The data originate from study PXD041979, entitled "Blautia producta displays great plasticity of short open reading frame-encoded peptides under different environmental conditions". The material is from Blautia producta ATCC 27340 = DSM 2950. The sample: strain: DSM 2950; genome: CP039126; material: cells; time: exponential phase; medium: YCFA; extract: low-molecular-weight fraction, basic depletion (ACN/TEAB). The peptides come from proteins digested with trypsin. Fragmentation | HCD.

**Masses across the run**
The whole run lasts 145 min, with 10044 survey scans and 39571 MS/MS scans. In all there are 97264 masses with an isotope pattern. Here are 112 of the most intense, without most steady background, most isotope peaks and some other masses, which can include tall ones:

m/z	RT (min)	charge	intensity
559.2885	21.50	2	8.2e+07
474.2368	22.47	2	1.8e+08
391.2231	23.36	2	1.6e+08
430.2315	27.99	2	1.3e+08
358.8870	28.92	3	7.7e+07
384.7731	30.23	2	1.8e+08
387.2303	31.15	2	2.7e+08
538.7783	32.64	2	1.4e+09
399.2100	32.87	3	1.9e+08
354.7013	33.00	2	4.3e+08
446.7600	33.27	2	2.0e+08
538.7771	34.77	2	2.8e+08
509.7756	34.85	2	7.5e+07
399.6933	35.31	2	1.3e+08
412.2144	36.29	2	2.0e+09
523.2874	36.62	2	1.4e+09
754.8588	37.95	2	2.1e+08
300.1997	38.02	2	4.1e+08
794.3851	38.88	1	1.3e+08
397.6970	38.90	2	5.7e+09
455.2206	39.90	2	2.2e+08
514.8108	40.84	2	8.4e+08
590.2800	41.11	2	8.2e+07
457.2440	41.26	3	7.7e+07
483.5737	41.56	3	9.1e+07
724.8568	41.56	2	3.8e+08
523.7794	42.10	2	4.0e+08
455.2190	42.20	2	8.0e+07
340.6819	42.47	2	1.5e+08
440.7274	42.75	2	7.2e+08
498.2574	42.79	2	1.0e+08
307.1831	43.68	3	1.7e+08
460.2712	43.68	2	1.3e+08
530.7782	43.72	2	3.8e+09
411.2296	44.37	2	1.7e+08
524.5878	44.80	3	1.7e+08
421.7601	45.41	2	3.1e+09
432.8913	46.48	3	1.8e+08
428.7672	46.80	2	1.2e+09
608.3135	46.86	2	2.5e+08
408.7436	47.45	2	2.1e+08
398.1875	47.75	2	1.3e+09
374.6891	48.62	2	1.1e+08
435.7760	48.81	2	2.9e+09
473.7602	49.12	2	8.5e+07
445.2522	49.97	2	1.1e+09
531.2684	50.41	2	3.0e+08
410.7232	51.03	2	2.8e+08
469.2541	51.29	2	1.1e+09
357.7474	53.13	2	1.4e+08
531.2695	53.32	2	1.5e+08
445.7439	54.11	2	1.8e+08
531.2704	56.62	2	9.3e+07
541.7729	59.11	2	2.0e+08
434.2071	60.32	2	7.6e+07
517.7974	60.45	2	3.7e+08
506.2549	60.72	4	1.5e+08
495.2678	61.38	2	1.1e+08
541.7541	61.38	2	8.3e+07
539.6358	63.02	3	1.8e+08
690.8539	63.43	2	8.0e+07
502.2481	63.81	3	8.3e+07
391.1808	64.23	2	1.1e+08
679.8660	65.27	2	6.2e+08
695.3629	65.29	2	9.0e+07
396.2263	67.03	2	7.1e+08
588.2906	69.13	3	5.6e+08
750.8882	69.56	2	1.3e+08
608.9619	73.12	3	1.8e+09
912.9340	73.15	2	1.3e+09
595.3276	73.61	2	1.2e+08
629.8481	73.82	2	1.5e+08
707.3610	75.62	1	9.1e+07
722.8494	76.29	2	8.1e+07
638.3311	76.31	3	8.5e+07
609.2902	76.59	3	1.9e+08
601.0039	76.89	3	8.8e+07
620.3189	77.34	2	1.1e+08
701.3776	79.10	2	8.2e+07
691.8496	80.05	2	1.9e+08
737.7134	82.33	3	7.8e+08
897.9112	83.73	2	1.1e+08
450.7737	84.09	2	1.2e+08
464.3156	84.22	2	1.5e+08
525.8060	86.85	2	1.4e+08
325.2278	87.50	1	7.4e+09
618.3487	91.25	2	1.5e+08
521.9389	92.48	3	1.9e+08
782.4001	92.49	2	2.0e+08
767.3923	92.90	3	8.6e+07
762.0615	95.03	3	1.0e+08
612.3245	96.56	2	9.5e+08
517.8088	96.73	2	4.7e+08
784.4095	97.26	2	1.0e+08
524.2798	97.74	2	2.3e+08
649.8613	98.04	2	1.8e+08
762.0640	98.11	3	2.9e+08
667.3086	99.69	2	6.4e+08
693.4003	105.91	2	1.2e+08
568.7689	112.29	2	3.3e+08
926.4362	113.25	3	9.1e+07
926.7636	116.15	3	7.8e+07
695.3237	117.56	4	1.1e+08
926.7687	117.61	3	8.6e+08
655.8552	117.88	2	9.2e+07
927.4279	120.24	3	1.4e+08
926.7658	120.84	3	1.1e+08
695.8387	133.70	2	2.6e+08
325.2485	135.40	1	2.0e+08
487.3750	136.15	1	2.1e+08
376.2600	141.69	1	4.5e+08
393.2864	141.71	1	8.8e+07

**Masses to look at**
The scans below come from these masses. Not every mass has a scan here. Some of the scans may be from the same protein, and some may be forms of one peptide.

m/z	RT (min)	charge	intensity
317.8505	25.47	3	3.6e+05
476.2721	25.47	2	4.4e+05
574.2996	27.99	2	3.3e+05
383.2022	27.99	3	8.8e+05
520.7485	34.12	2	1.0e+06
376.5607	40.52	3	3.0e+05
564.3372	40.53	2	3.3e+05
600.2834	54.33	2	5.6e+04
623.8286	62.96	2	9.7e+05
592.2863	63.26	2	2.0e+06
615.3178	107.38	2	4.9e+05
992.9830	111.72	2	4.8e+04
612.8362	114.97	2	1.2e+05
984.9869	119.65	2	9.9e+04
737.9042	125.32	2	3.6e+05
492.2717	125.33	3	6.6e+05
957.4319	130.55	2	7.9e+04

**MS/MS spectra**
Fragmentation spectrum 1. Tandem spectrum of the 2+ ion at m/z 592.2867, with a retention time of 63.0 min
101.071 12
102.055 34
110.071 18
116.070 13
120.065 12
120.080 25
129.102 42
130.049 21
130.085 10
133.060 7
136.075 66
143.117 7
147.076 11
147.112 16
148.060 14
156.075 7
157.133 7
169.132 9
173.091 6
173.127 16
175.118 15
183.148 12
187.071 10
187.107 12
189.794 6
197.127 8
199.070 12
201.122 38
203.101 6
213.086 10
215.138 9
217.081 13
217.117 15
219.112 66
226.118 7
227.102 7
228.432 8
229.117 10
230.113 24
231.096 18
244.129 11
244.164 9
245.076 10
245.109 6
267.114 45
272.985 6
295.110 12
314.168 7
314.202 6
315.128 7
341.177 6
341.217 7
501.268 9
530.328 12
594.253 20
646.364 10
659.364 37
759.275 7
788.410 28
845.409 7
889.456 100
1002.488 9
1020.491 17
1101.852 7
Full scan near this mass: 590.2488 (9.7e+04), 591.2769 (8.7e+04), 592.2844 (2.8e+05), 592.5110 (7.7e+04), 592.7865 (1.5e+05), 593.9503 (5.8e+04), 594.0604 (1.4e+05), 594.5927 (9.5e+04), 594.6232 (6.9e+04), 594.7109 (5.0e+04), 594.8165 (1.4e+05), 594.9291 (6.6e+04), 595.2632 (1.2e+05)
Fragment assignments: 102.055 (imm. E), 136.075 (imm. Y), 175.118 (y1), 267.114 (a2), 295.110 (b2), 530.328 (y4), 659.364 (y5), 788.410 (y6), 889.456 (y7), 1002.488 (y8-H2O), 1020.491 (y8)
Assignment: YMTEEEILR
P(correct): 99%
Protein: Uncharacterized protein (GXM18_09365, A0ABX6J6G7)

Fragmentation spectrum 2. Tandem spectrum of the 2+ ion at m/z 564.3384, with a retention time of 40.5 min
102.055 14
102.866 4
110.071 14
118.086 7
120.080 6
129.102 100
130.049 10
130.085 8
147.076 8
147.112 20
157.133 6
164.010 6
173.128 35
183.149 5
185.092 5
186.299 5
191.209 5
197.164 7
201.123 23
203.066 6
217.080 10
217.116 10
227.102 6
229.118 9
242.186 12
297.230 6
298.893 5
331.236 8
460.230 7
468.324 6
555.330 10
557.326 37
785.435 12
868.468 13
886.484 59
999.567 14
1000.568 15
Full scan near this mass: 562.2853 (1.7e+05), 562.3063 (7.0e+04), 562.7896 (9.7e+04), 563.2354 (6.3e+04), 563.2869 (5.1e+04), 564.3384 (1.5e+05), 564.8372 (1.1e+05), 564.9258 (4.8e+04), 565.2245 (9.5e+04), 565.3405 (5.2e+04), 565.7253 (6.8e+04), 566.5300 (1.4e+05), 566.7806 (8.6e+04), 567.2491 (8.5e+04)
Fragment assignments: 102.055 (imm. E), 129.102 (y1-H2O), 130.085 (y1-NH3), 147.112 (y1), 242.186 (b2), 331.236 (y3), 555.330 (p-H2O++), 557.326 (y5), 785.435 (y7), 868.468 (b8), 886.484 (y8), 999.567 (y9), 1000.568 (y9 iso1)
Assignment: KLTVEPEALK
P(correct): 99%
Protein: 4Fe-4S ferredoxin (GXM18_18320, A0ABX6JF25)

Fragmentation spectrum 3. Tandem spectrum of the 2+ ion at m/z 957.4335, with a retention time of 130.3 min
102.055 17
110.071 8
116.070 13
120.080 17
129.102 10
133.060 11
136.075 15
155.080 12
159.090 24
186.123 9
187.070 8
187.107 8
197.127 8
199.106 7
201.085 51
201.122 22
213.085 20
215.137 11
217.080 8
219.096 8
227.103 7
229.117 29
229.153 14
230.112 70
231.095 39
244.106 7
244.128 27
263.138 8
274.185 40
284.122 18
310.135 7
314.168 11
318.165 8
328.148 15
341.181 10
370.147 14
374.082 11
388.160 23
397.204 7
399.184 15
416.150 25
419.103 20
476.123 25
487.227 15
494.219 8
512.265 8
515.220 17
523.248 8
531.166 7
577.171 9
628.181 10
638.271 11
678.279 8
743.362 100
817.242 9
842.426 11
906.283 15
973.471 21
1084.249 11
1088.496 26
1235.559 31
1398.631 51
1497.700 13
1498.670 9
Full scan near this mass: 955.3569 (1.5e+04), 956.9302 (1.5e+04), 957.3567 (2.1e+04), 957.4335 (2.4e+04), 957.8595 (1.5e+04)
Fragment assignments: 102.055 (imm. E), 120.080 (imm. F), 136.075 (imm. Y), 159.090 (imm. W), 274.185 (y2), 284.122 (PGE internal), 388.160 (a4), 416.150 (b4), 487.227 (a5), 515.220 (b5), 678.279 (b6), 743.362 (y7), 842.426 (y8), 973.471 (y9), 1088.496 (y10), 1235.559 (y11), 1398.631 (y12), 1497.700 (y13)
Assignment: N[Deamidated]GGWVYFDMVPGEADVR as its M+1 isotope
P(correct): 90%
Protein: GTP-binding protein (GXM18_13310, A0ABX6JC13)

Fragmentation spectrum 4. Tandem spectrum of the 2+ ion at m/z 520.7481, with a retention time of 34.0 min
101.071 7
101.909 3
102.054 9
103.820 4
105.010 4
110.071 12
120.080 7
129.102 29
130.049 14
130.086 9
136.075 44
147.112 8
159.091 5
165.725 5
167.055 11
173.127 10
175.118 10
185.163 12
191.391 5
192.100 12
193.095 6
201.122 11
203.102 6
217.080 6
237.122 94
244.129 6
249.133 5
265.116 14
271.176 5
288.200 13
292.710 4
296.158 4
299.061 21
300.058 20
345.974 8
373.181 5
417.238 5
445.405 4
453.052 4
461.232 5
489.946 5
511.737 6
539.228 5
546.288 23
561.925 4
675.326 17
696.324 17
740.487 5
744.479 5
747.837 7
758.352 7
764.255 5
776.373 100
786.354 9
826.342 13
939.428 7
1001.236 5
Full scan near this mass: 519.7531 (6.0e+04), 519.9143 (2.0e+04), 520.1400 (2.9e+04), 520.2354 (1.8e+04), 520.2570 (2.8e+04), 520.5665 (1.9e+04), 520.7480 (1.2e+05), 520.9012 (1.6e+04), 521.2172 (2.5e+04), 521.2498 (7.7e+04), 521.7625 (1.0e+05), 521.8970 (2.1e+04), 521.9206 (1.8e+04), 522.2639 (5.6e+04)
Fragment assignments: 102.054 (imm. E), 136.075 (imm. Y), 175.118 (y1), 237.122 (a2), 265.116 (b2), 271.176 (y2-NH3), 288.200 (y2), 417.238 (y3), 511.737 (p-H2O++), 546.288 (y4), 675.326 (y5), 758.352 (y6-H2O), 776.373 (y6), 939.428 (y7)
Assignment: TYTEEEIR
P(correct): 99%
Protein: GTP-binding protein (GXM18_13310, A0ABX6JC13)

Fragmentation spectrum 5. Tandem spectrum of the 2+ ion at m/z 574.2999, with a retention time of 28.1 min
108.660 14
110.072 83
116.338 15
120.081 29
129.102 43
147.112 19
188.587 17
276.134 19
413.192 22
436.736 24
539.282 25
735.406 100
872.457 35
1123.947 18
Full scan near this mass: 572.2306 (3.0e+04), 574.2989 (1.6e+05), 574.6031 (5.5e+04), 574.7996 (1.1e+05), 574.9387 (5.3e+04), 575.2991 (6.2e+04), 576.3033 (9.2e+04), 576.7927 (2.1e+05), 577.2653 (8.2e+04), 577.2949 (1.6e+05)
Fragment assignments: 110.072 (imm. H), 120.081 (imm. F), 129.102 (y1-H2O), 147.112 (y1), 276.134 (b2), 413.192 (b3), 436.736 (y8++), 539.282 (y5), 735.406 (y7), 872.457 (y8)
Assignment: FQHPVAGTYK
P(correct): 85%
Protein: GGGtGRT protein (GXM18_28785, A0ABX6JG00)

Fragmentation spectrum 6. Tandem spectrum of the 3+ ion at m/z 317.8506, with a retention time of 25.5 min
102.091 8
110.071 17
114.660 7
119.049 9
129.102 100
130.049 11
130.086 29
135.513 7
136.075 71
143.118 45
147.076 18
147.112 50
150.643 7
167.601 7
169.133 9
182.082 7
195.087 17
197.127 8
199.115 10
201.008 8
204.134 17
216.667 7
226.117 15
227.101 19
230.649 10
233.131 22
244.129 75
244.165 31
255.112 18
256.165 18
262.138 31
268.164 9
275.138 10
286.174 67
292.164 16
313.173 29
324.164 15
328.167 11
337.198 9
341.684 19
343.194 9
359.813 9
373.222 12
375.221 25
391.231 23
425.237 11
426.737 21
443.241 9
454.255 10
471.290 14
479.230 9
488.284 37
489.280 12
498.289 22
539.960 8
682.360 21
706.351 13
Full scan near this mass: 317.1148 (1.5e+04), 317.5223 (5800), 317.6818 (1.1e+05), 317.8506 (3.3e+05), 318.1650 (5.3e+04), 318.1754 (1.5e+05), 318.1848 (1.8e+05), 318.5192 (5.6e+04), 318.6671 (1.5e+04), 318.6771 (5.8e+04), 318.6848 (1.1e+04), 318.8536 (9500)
Fragment assignments: 110.071 (imm. H), 129.102 (a2), 130.086 (y1-NH3), 147.112 (y1), 204.134 (y2), 313.173 (y6++), 341.684 (y7++), 426.737 (y9++), 488.284 (y5), 682.360 (y7)
Assignment: VGLGHGNLGK
P(correct): 95%
Protein: GGGtGRT protein (GXM18_28785, A0ABX6JG00)

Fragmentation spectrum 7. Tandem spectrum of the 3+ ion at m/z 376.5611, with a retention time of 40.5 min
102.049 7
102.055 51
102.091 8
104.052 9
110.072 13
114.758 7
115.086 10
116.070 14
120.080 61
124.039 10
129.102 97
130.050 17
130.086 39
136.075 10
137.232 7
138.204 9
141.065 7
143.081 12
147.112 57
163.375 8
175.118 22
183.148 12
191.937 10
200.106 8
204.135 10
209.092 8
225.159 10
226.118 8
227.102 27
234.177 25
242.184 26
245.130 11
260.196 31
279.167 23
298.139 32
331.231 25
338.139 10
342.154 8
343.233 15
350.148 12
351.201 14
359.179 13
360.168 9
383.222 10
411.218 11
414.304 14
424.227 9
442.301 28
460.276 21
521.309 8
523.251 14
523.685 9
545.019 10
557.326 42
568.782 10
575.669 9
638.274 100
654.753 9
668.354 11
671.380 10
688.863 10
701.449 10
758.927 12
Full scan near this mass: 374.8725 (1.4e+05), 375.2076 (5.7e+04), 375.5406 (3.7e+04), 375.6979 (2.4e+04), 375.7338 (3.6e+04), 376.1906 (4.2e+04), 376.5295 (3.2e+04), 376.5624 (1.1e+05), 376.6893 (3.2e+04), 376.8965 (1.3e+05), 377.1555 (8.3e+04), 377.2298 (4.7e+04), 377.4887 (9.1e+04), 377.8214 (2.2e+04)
The same neutral mass as scan 2, at another charge and at about the same time. Recurring here: that scan's b2, y1, y3 and y5.
Fragment assignments: 102.055 (imm. E), 129.102 (y1-H2O), 130.086 (y1-NH3), 147.112 (y1), 225.159 (b2-NH3), 242.184 (b2), 260.196 (y2), 279.167 (y5++), 298.139 (PEA internal), 331.231 (y3), 343.233 (b3), 414.304 (a4), 442.301 (b4), 460.276 (y4), 557.326 (y5), 668.354 (y6-H2O)
Assignment: KLTVEPEALK
P(correct): 99%
Protein: 4Fe-4S ferredoxin (GXM18_18320, A0ABX6JF25)

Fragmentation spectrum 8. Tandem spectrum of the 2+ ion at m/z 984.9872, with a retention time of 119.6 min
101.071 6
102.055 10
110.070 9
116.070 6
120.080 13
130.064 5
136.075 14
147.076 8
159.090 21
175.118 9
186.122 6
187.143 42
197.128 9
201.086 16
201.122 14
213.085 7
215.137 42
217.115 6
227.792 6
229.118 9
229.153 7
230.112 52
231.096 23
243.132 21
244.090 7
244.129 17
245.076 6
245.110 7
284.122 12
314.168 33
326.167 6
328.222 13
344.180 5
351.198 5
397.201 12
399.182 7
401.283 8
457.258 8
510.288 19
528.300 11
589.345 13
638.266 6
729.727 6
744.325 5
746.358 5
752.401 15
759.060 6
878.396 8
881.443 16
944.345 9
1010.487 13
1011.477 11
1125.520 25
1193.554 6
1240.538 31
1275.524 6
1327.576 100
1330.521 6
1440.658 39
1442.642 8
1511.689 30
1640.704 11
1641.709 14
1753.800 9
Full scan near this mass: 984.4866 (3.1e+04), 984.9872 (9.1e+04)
Fragment assignments: 102.055 (imm. E), 136.075 (imm. Y), 175.118 (y1), 187.143 (a2), 197.128 (b2-H2O), 201.086 (EA internal), 201.122 (LS internal), 215.137 (b2), 243.132 (LE internal), 245.076 (DE internal), 314.168 (LEA internal), 328.222 (b3), 401.283 (y3), 457.258 (b4), 510.288 (b5-H2O), 528.300 (b5), 589.345 (y5), 752.401 (y6), 881.443 (y7), 1010.487 (y8), 1125.520 (y9), 1240.538 (y10), 1327.576 (y11), 1440.658 (y12), 1511.689 (y13), 1640.704 (y14), 1641.709 (y14 iso1), 1753.800 (y15)
Assignment: TILEALSDDEEYGMILR as its M+1 isotope
P(correct): 99%
Protein: GTP-binding protein (GXM18_13310, A0ABX6JC13)

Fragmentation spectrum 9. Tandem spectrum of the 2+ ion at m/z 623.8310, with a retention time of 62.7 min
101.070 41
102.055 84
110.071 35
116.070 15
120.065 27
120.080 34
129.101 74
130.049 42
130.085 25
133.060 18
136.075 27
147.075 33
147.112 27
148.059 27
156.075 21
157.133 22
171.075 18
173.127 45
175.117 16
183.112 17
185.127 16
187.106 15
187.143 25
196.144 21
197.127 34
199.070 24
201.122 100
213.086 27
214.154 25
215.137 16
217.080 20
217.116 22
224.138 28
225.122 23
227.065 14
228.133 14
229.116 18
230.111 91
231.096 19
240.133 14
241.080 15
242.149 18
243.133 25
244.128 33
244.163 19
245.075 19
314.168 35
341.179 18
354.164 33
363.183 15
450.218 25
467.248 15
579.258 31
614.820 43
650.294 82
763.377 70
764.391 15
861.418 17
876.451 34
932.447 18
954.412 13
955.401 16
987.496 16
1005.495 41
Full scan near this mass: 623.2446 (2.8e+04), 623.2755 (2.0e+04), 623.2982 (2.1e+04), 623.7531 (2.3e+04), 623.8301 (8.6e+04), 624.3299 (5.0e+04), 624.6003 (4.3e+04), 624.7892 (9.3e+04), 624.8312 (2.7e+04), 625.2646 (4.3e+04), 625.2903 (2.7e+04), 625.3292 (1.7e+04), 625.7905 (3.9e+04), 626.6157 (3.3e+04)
Fragment assignments: 101.070 (a1), 102.055 (imm. E), 129.101 (y1-H2O), 130.085 (y1-NH3), 147.112 (y1), 214.154 (a2), 224.138 (b2-H2O), 225.122 (b2-NH3), 242.149 (b2), 314.168 (LAE internal), 354.164 (b3-NH3), 363.183 (y3), 450.218 (y4), 467.248 (b4-NH3), 579.258 (y5), 614.820 (p-H2O++), 650.294 (y6), 763.377 (y7), 876.451 (y8), 987.496 (y9-H2O), 1005.495 (y9)
Assignment: QLELLAESSEK
P(correct): 99%
Protein: Uncharacterized protein (GXM18_09365, A0ABX6J6G7)

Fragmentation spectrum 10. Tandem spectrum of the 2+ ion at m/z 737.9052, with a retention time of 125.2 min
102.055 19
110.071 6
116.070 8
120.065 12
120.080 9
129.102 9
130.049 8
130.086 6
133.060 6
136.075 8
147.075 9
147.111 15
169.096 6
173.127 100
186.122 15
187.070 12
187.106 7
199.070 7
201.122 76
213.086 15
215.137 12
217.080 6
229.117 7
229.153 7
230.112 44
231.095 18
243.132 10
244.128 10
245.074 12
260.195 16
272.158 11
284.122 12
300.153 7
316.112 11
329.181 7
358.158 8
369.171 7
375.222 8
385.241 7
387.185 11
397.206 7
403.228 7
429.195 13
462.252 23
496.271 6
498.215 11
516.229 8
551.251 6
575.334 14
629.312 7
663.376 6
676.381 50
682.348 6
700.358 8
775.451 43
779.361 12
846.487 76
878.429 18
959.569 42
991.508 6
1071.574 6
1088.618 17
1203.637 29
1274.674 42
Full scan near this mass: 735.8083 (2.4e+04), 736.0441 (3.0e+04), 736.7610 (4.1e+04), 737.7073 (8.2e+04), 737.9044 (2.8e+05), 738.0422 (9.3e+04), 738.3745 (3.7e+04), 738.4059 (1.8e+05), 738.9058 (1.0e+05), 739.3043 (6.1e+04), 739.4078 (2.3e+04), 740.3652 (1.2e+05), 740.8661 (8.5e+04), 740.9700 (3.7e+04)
Fragment assignments: 102.055 (imm. E), 129.102 (y1-H2O), 130.086 (y1-NH3), 147.111 (y1), 173.127 (a2), 187.070 (AD internal), 201.122 (b2), 215.137 (TL internal), 217.080 (DE-CO internal), 229.117 (DL internal), 243.132 (EL internal), 245.074 (DE internal), 260.195 (y2), 272.158 (b3), 300.153 (LAD internal), 316.112 (ADE internal), 358.158 (DEL internal), 369.171 (b4-H2O), 375.222 (y3), 385.241 (LAVT internal), 387.185 (b4), 429.195 (LADE internal), 462.252 (y4), 498.215 (b5-H2O), 516.229 (b5), 575.334 (y5), 629.312 (b6), 676.381 (y6), 775.451 (y7), 846.487 (y8), 959.569 (y9), 1071.574 (y10-NH3), 1088.618 (y10), 1203.637 (y11), 1274.674 (y12)
Assignment: SLADELAVTLSDLK
P(correct): 99%
Protein: Uncharacterized protein (GXM18_09365, A0ABX6J6G7)

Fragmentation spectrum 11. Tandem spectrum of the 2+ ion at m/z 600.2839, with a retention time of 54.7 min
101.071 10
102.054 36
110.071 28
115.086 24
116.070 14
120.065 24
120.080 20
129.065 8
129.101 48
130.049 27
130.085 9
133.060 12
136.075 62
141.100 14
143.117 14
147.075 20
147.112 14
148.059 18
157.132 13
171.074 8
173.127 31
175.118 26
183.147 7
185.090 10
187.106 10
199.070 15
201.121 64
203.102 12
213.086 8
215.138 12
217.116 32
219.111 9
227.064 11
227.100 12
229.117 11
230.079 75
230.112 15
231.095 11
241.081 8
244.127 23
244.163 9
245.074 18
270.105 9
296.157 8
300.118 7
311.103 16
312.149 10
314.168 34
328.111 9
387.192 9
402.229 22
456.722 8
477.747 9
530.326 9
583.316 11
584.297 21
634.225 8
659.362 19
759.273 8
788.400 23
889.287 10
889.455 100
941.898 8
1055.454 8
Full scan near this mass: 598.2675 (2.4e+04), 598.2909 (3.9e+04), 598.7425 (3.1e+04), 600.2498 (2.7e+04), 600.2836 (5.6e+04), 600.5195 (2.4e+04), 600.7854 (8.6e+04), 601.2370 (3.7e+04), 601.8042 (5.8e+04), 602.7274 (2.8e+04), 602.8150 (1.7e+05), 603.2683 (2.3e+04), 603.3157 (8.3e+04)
Against scan 1, this peptide measures about 15.99 Da heavier. Shared peaks include scan 1's y1, y4, y5, y6 and y7. Shifted by that mass: that scan's b2 to 311.103.
Fragment assignments: 102.054 (imm. E), 136.075 (imm. Y), 175.118 (y1), 311.103 (b2), 530.326 (y4), 659.362 (y5), 788.400 (y6), 889.455 (y7)
Assignment: YM[Oxidation]TEEEILR
P(correct): 99%
Protein: Uncharacterized protein (GXM18_09365, A0ABX6J6G7)

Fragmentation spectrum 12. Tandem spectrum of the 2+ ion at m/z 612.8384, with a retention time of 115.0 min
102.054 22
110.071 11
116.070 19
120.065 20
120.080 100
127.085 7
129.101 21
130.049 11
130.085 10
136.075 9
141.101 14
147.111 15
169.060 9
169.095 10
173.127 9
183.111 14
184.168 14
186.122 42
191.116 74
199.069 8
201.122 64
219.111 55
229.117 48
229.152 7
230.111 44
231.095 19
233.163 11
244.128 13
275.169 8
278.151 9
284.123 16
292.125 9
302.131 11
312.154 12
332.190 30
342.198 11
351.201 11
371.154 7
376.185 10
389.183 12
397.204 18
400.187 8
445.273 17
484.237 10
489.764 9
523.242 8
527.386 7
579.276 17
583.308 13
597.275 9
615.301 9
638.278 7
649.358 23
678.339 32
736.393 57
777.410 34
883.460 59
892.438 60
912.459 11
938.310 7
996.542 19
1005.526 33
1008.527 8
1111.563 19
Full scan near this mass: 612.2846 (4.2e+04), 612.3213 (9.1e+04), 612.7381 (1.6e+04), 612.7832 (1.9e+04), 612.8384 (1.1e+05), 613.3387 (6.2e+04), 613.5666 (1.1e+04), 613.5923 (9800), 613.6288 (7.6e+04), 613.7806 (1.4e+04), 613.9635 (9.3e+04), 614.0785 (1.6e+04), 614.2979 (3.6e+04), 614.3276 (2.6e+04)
Fragment assignments: 120.080 (imm. F), 129.101 (y1-H2O), 130.085 (y1-NH3), 147.111 (y1), 186.122 (y2-H2O), 201.122 (a2), 229.117 (b2), 275.169 (y3), 292.125 (FSG internal), 332.190 (y4), 342.198 (b3), 376.185 (DIF internal), 445.273 (y5), 649.358 (y7), 736.393 (y8), 883.460 (y9), 996.542 (y10), 1111.563 (y11)
Assignment: IDIFSGFLGAGK
P(correct): 90%
Protein: GTP-binding protein (GXM18_13310, A0ABX6JC13)
Further peaks fit a co-eluting peptide: AFIDVVTAEMK [z=2] - 219.111 (b2), 278.151 (y2), 579.276 (y5), 678.339 (y6), 777.410 (y7), 892.438 (y8), 1005.526 (y9)

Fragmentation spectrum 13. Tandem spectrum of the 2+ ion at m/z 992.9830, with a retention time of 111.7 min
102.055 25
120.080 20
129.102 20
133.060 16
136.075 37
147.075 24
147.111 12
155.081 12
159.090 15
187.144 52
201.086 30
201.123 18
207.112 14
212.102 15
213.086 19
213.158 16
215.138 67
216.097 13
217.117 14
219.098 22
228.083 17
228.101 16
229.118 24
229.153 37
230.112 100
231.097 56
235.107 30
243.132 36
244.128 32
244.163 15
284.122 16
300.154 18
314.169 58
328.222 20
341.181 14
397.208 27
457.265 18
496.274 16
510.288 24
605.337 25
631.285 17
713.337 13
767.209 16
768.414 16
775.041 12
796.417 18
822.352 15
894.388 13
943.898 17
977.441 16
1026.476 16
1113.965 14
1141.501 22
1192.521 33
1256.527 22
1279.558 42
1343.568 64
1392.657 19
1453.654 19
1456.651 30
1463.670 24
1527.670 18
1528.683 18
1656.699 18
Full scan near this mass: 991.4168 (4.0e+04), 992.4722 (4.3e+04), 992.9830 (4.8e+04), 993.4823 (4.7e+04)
Fragment assignments: 102.055 (imm. E), 136.075 (imm. Y), 187.144 (a2), 215.138 (b2), 314.169 (LEA internal), 328.222 (b3), 457.265 (b4), 510.288 (b5-H2O), 605.337 (y5), 768.414 (y6), 1026.476 (y8), 1141.501 (y9), 1256.527 (y10), 1343.568 (y11), 1392.657 (y12-CH4SO), 1456.651 (y12), 1527.670 (y13), 1528.683 (y13 iso1), 1656.699 (y14)
Assignment: TILEALSDDEEYGM[Oxidation]ILR as its M+1 isotope
P(correct): 99%
Protein: GTP-binding protein (GXM18_13310, A0ABX6JC13)

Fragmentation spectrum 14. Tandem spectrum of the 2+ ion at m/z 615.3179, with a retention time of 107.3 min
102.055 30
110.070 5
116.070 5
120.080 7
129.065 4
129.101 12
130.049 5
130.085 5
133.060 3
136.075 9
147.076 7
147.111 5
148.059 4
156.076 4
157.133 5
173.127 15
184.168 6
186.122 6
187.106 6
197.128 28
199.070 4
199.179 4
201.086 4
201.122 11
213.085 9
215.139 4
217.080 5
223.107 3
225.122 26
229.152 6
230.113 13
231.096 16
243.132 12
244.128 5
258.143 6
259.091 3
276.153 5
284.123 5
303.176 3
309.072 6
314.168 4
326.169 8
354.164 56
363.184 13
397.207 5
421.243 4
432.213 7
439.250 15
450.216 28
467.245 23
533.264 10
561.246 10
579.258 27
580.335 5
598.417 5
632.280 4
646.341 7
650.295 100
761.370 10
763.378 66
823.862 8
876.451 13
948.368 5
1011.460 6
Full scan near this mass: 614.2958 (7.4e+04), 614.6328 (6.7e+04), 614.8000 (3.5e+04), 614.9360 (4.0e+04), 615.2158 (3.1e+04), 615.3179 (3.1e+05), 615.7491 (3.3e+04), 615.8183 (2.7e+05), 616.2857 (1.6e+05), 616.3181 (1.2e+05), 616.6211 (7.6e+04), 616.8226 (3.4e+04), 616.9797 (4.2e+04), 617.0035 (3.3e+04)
Against scan 9, this peptide measures about 17.03 Da lighter. The peaks in common include scan 9's y1, y3, y4, y5, y6 and y7. Shifted by that mass: scan 9's b2 to 225.122.
Fragment assignments: 102.055 (imm. E), 129.101 (y1-H2O), 130.085 (y1-NH3), 147.111 (y1), 197.128 (a2), 199.070 (ES-H2O internal), 201.086 (AE internal), 215.139 (LE-CO internal), 217.080 (ES internal), 225.122 (b2), 243.132 (LE internal), 258.143 (y2-H2O), 276.153 (y2), 314.168 (LAE internal), 326.169 (a3), 354.164 (b3), 363.184 (y3), 439.250 (a4), 450.216 (y4), 467.245 (b4), 561.246 (y5-H2O), 579.258 (y5), 580.335 (b5), 632.280 (y6-H2O), 650.295 (y6), 763.378 (y7)
Assignment: [Gln->pyro-Glu]-QLELLAESSEK
P(correct): 99%
Protein: Uncharacterized protein (GXM18_09365, A0ABX6J6G7)

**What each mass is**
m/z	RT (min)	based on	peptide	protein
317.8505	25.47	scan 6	VGLGHGNLGK	GGGtGRT protein (A0ABX6JG00)
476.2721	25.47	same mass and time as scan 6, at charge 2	VGLGHGNLGK	GGGtGRT protein (A0ABX6JG00)
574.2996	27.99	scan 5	FQHPVAGTYK	GGGtGRT protein (A0ABX6JG00)
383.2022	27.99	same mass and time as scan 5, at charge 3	FQHPVAGTYK	GGGtGRT protein (A0ABX6JG00)
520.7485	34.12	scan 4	TYTEEEIR	GTP-binding protein (A0ABX6JC13)
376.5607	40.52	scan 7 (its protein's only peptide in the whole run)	KLTVEPEALK	4Fe-4S ferredoxin (A0ABX6JF25) (rests on one peptide)
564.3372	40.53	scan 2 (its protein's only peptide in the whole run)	KLTVEPEALK	4Fe-4S ferredoxin (A0ABX6JF25) (rests on one peptide)
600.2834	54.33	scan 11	YM[Oxidation]TEEEILR	Uncharacterized protein (A0ABX6J6G7)
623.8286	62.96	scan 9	QLELLAESSEK	Uncharacterized protein (A0ABX6J6G7)
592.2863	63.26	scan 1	YMTEEEILR	Uncharacterized protein (A0ABX6J6G7)
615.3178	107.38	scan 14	[Gln->pyro-Glu]-QLELLAESSEK	Uncharacterized protein (A0ABX6J6G7)
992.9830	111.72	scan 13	TILEALSDDEEYGM[Oxidation]ILR as its M+1 isotope	GTP-binding protein (A0ABX6JC13)
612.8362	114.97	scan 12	IDIFSGFLGAGK	GTP-binding protein (A0ABX6JC13)
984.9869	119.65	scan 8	TILEALSDDEEYGMILR as its M+1 isotope	GTP-binding protein (A0ABX6JC13)
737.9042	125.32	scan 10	SLADELAVTLSDLK	Uncharacterized protein (A0ABX6J6G7)
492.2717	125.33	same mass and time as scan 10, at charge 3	SLADELAVTLSDLK	Uncharacterized protein (A0ABX6J6G7)
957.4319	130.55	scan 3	N[Deamidated]GGWVYFDMVPGEADVR as its M+1 isotope	GTP-binding protein (A0ABX6JC13)

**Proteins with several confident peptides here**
- Scans 1, 9, 10, 11 and 14: 3 peptides of Uncharacterized protein (GXM18_09365, A0ABX6J6G7). These scans cover residues 7-15, 17-27 and 103-116 of its 121 residues.
- Scans 3, 4, 8, 12 and 13: 4 peptides of GTP-binding protein (GXM18_13310, A0ABX6JC13). These scans cover residues 4-15, 286-310 and 319-335 of its 364 residues.
- Scans 5 and 6: 2 peptides of GGGtGRT protein (GXM18_28785, A0ABX6JG00). These scans cover residues 100-109 and 234-243 of its 336 residues.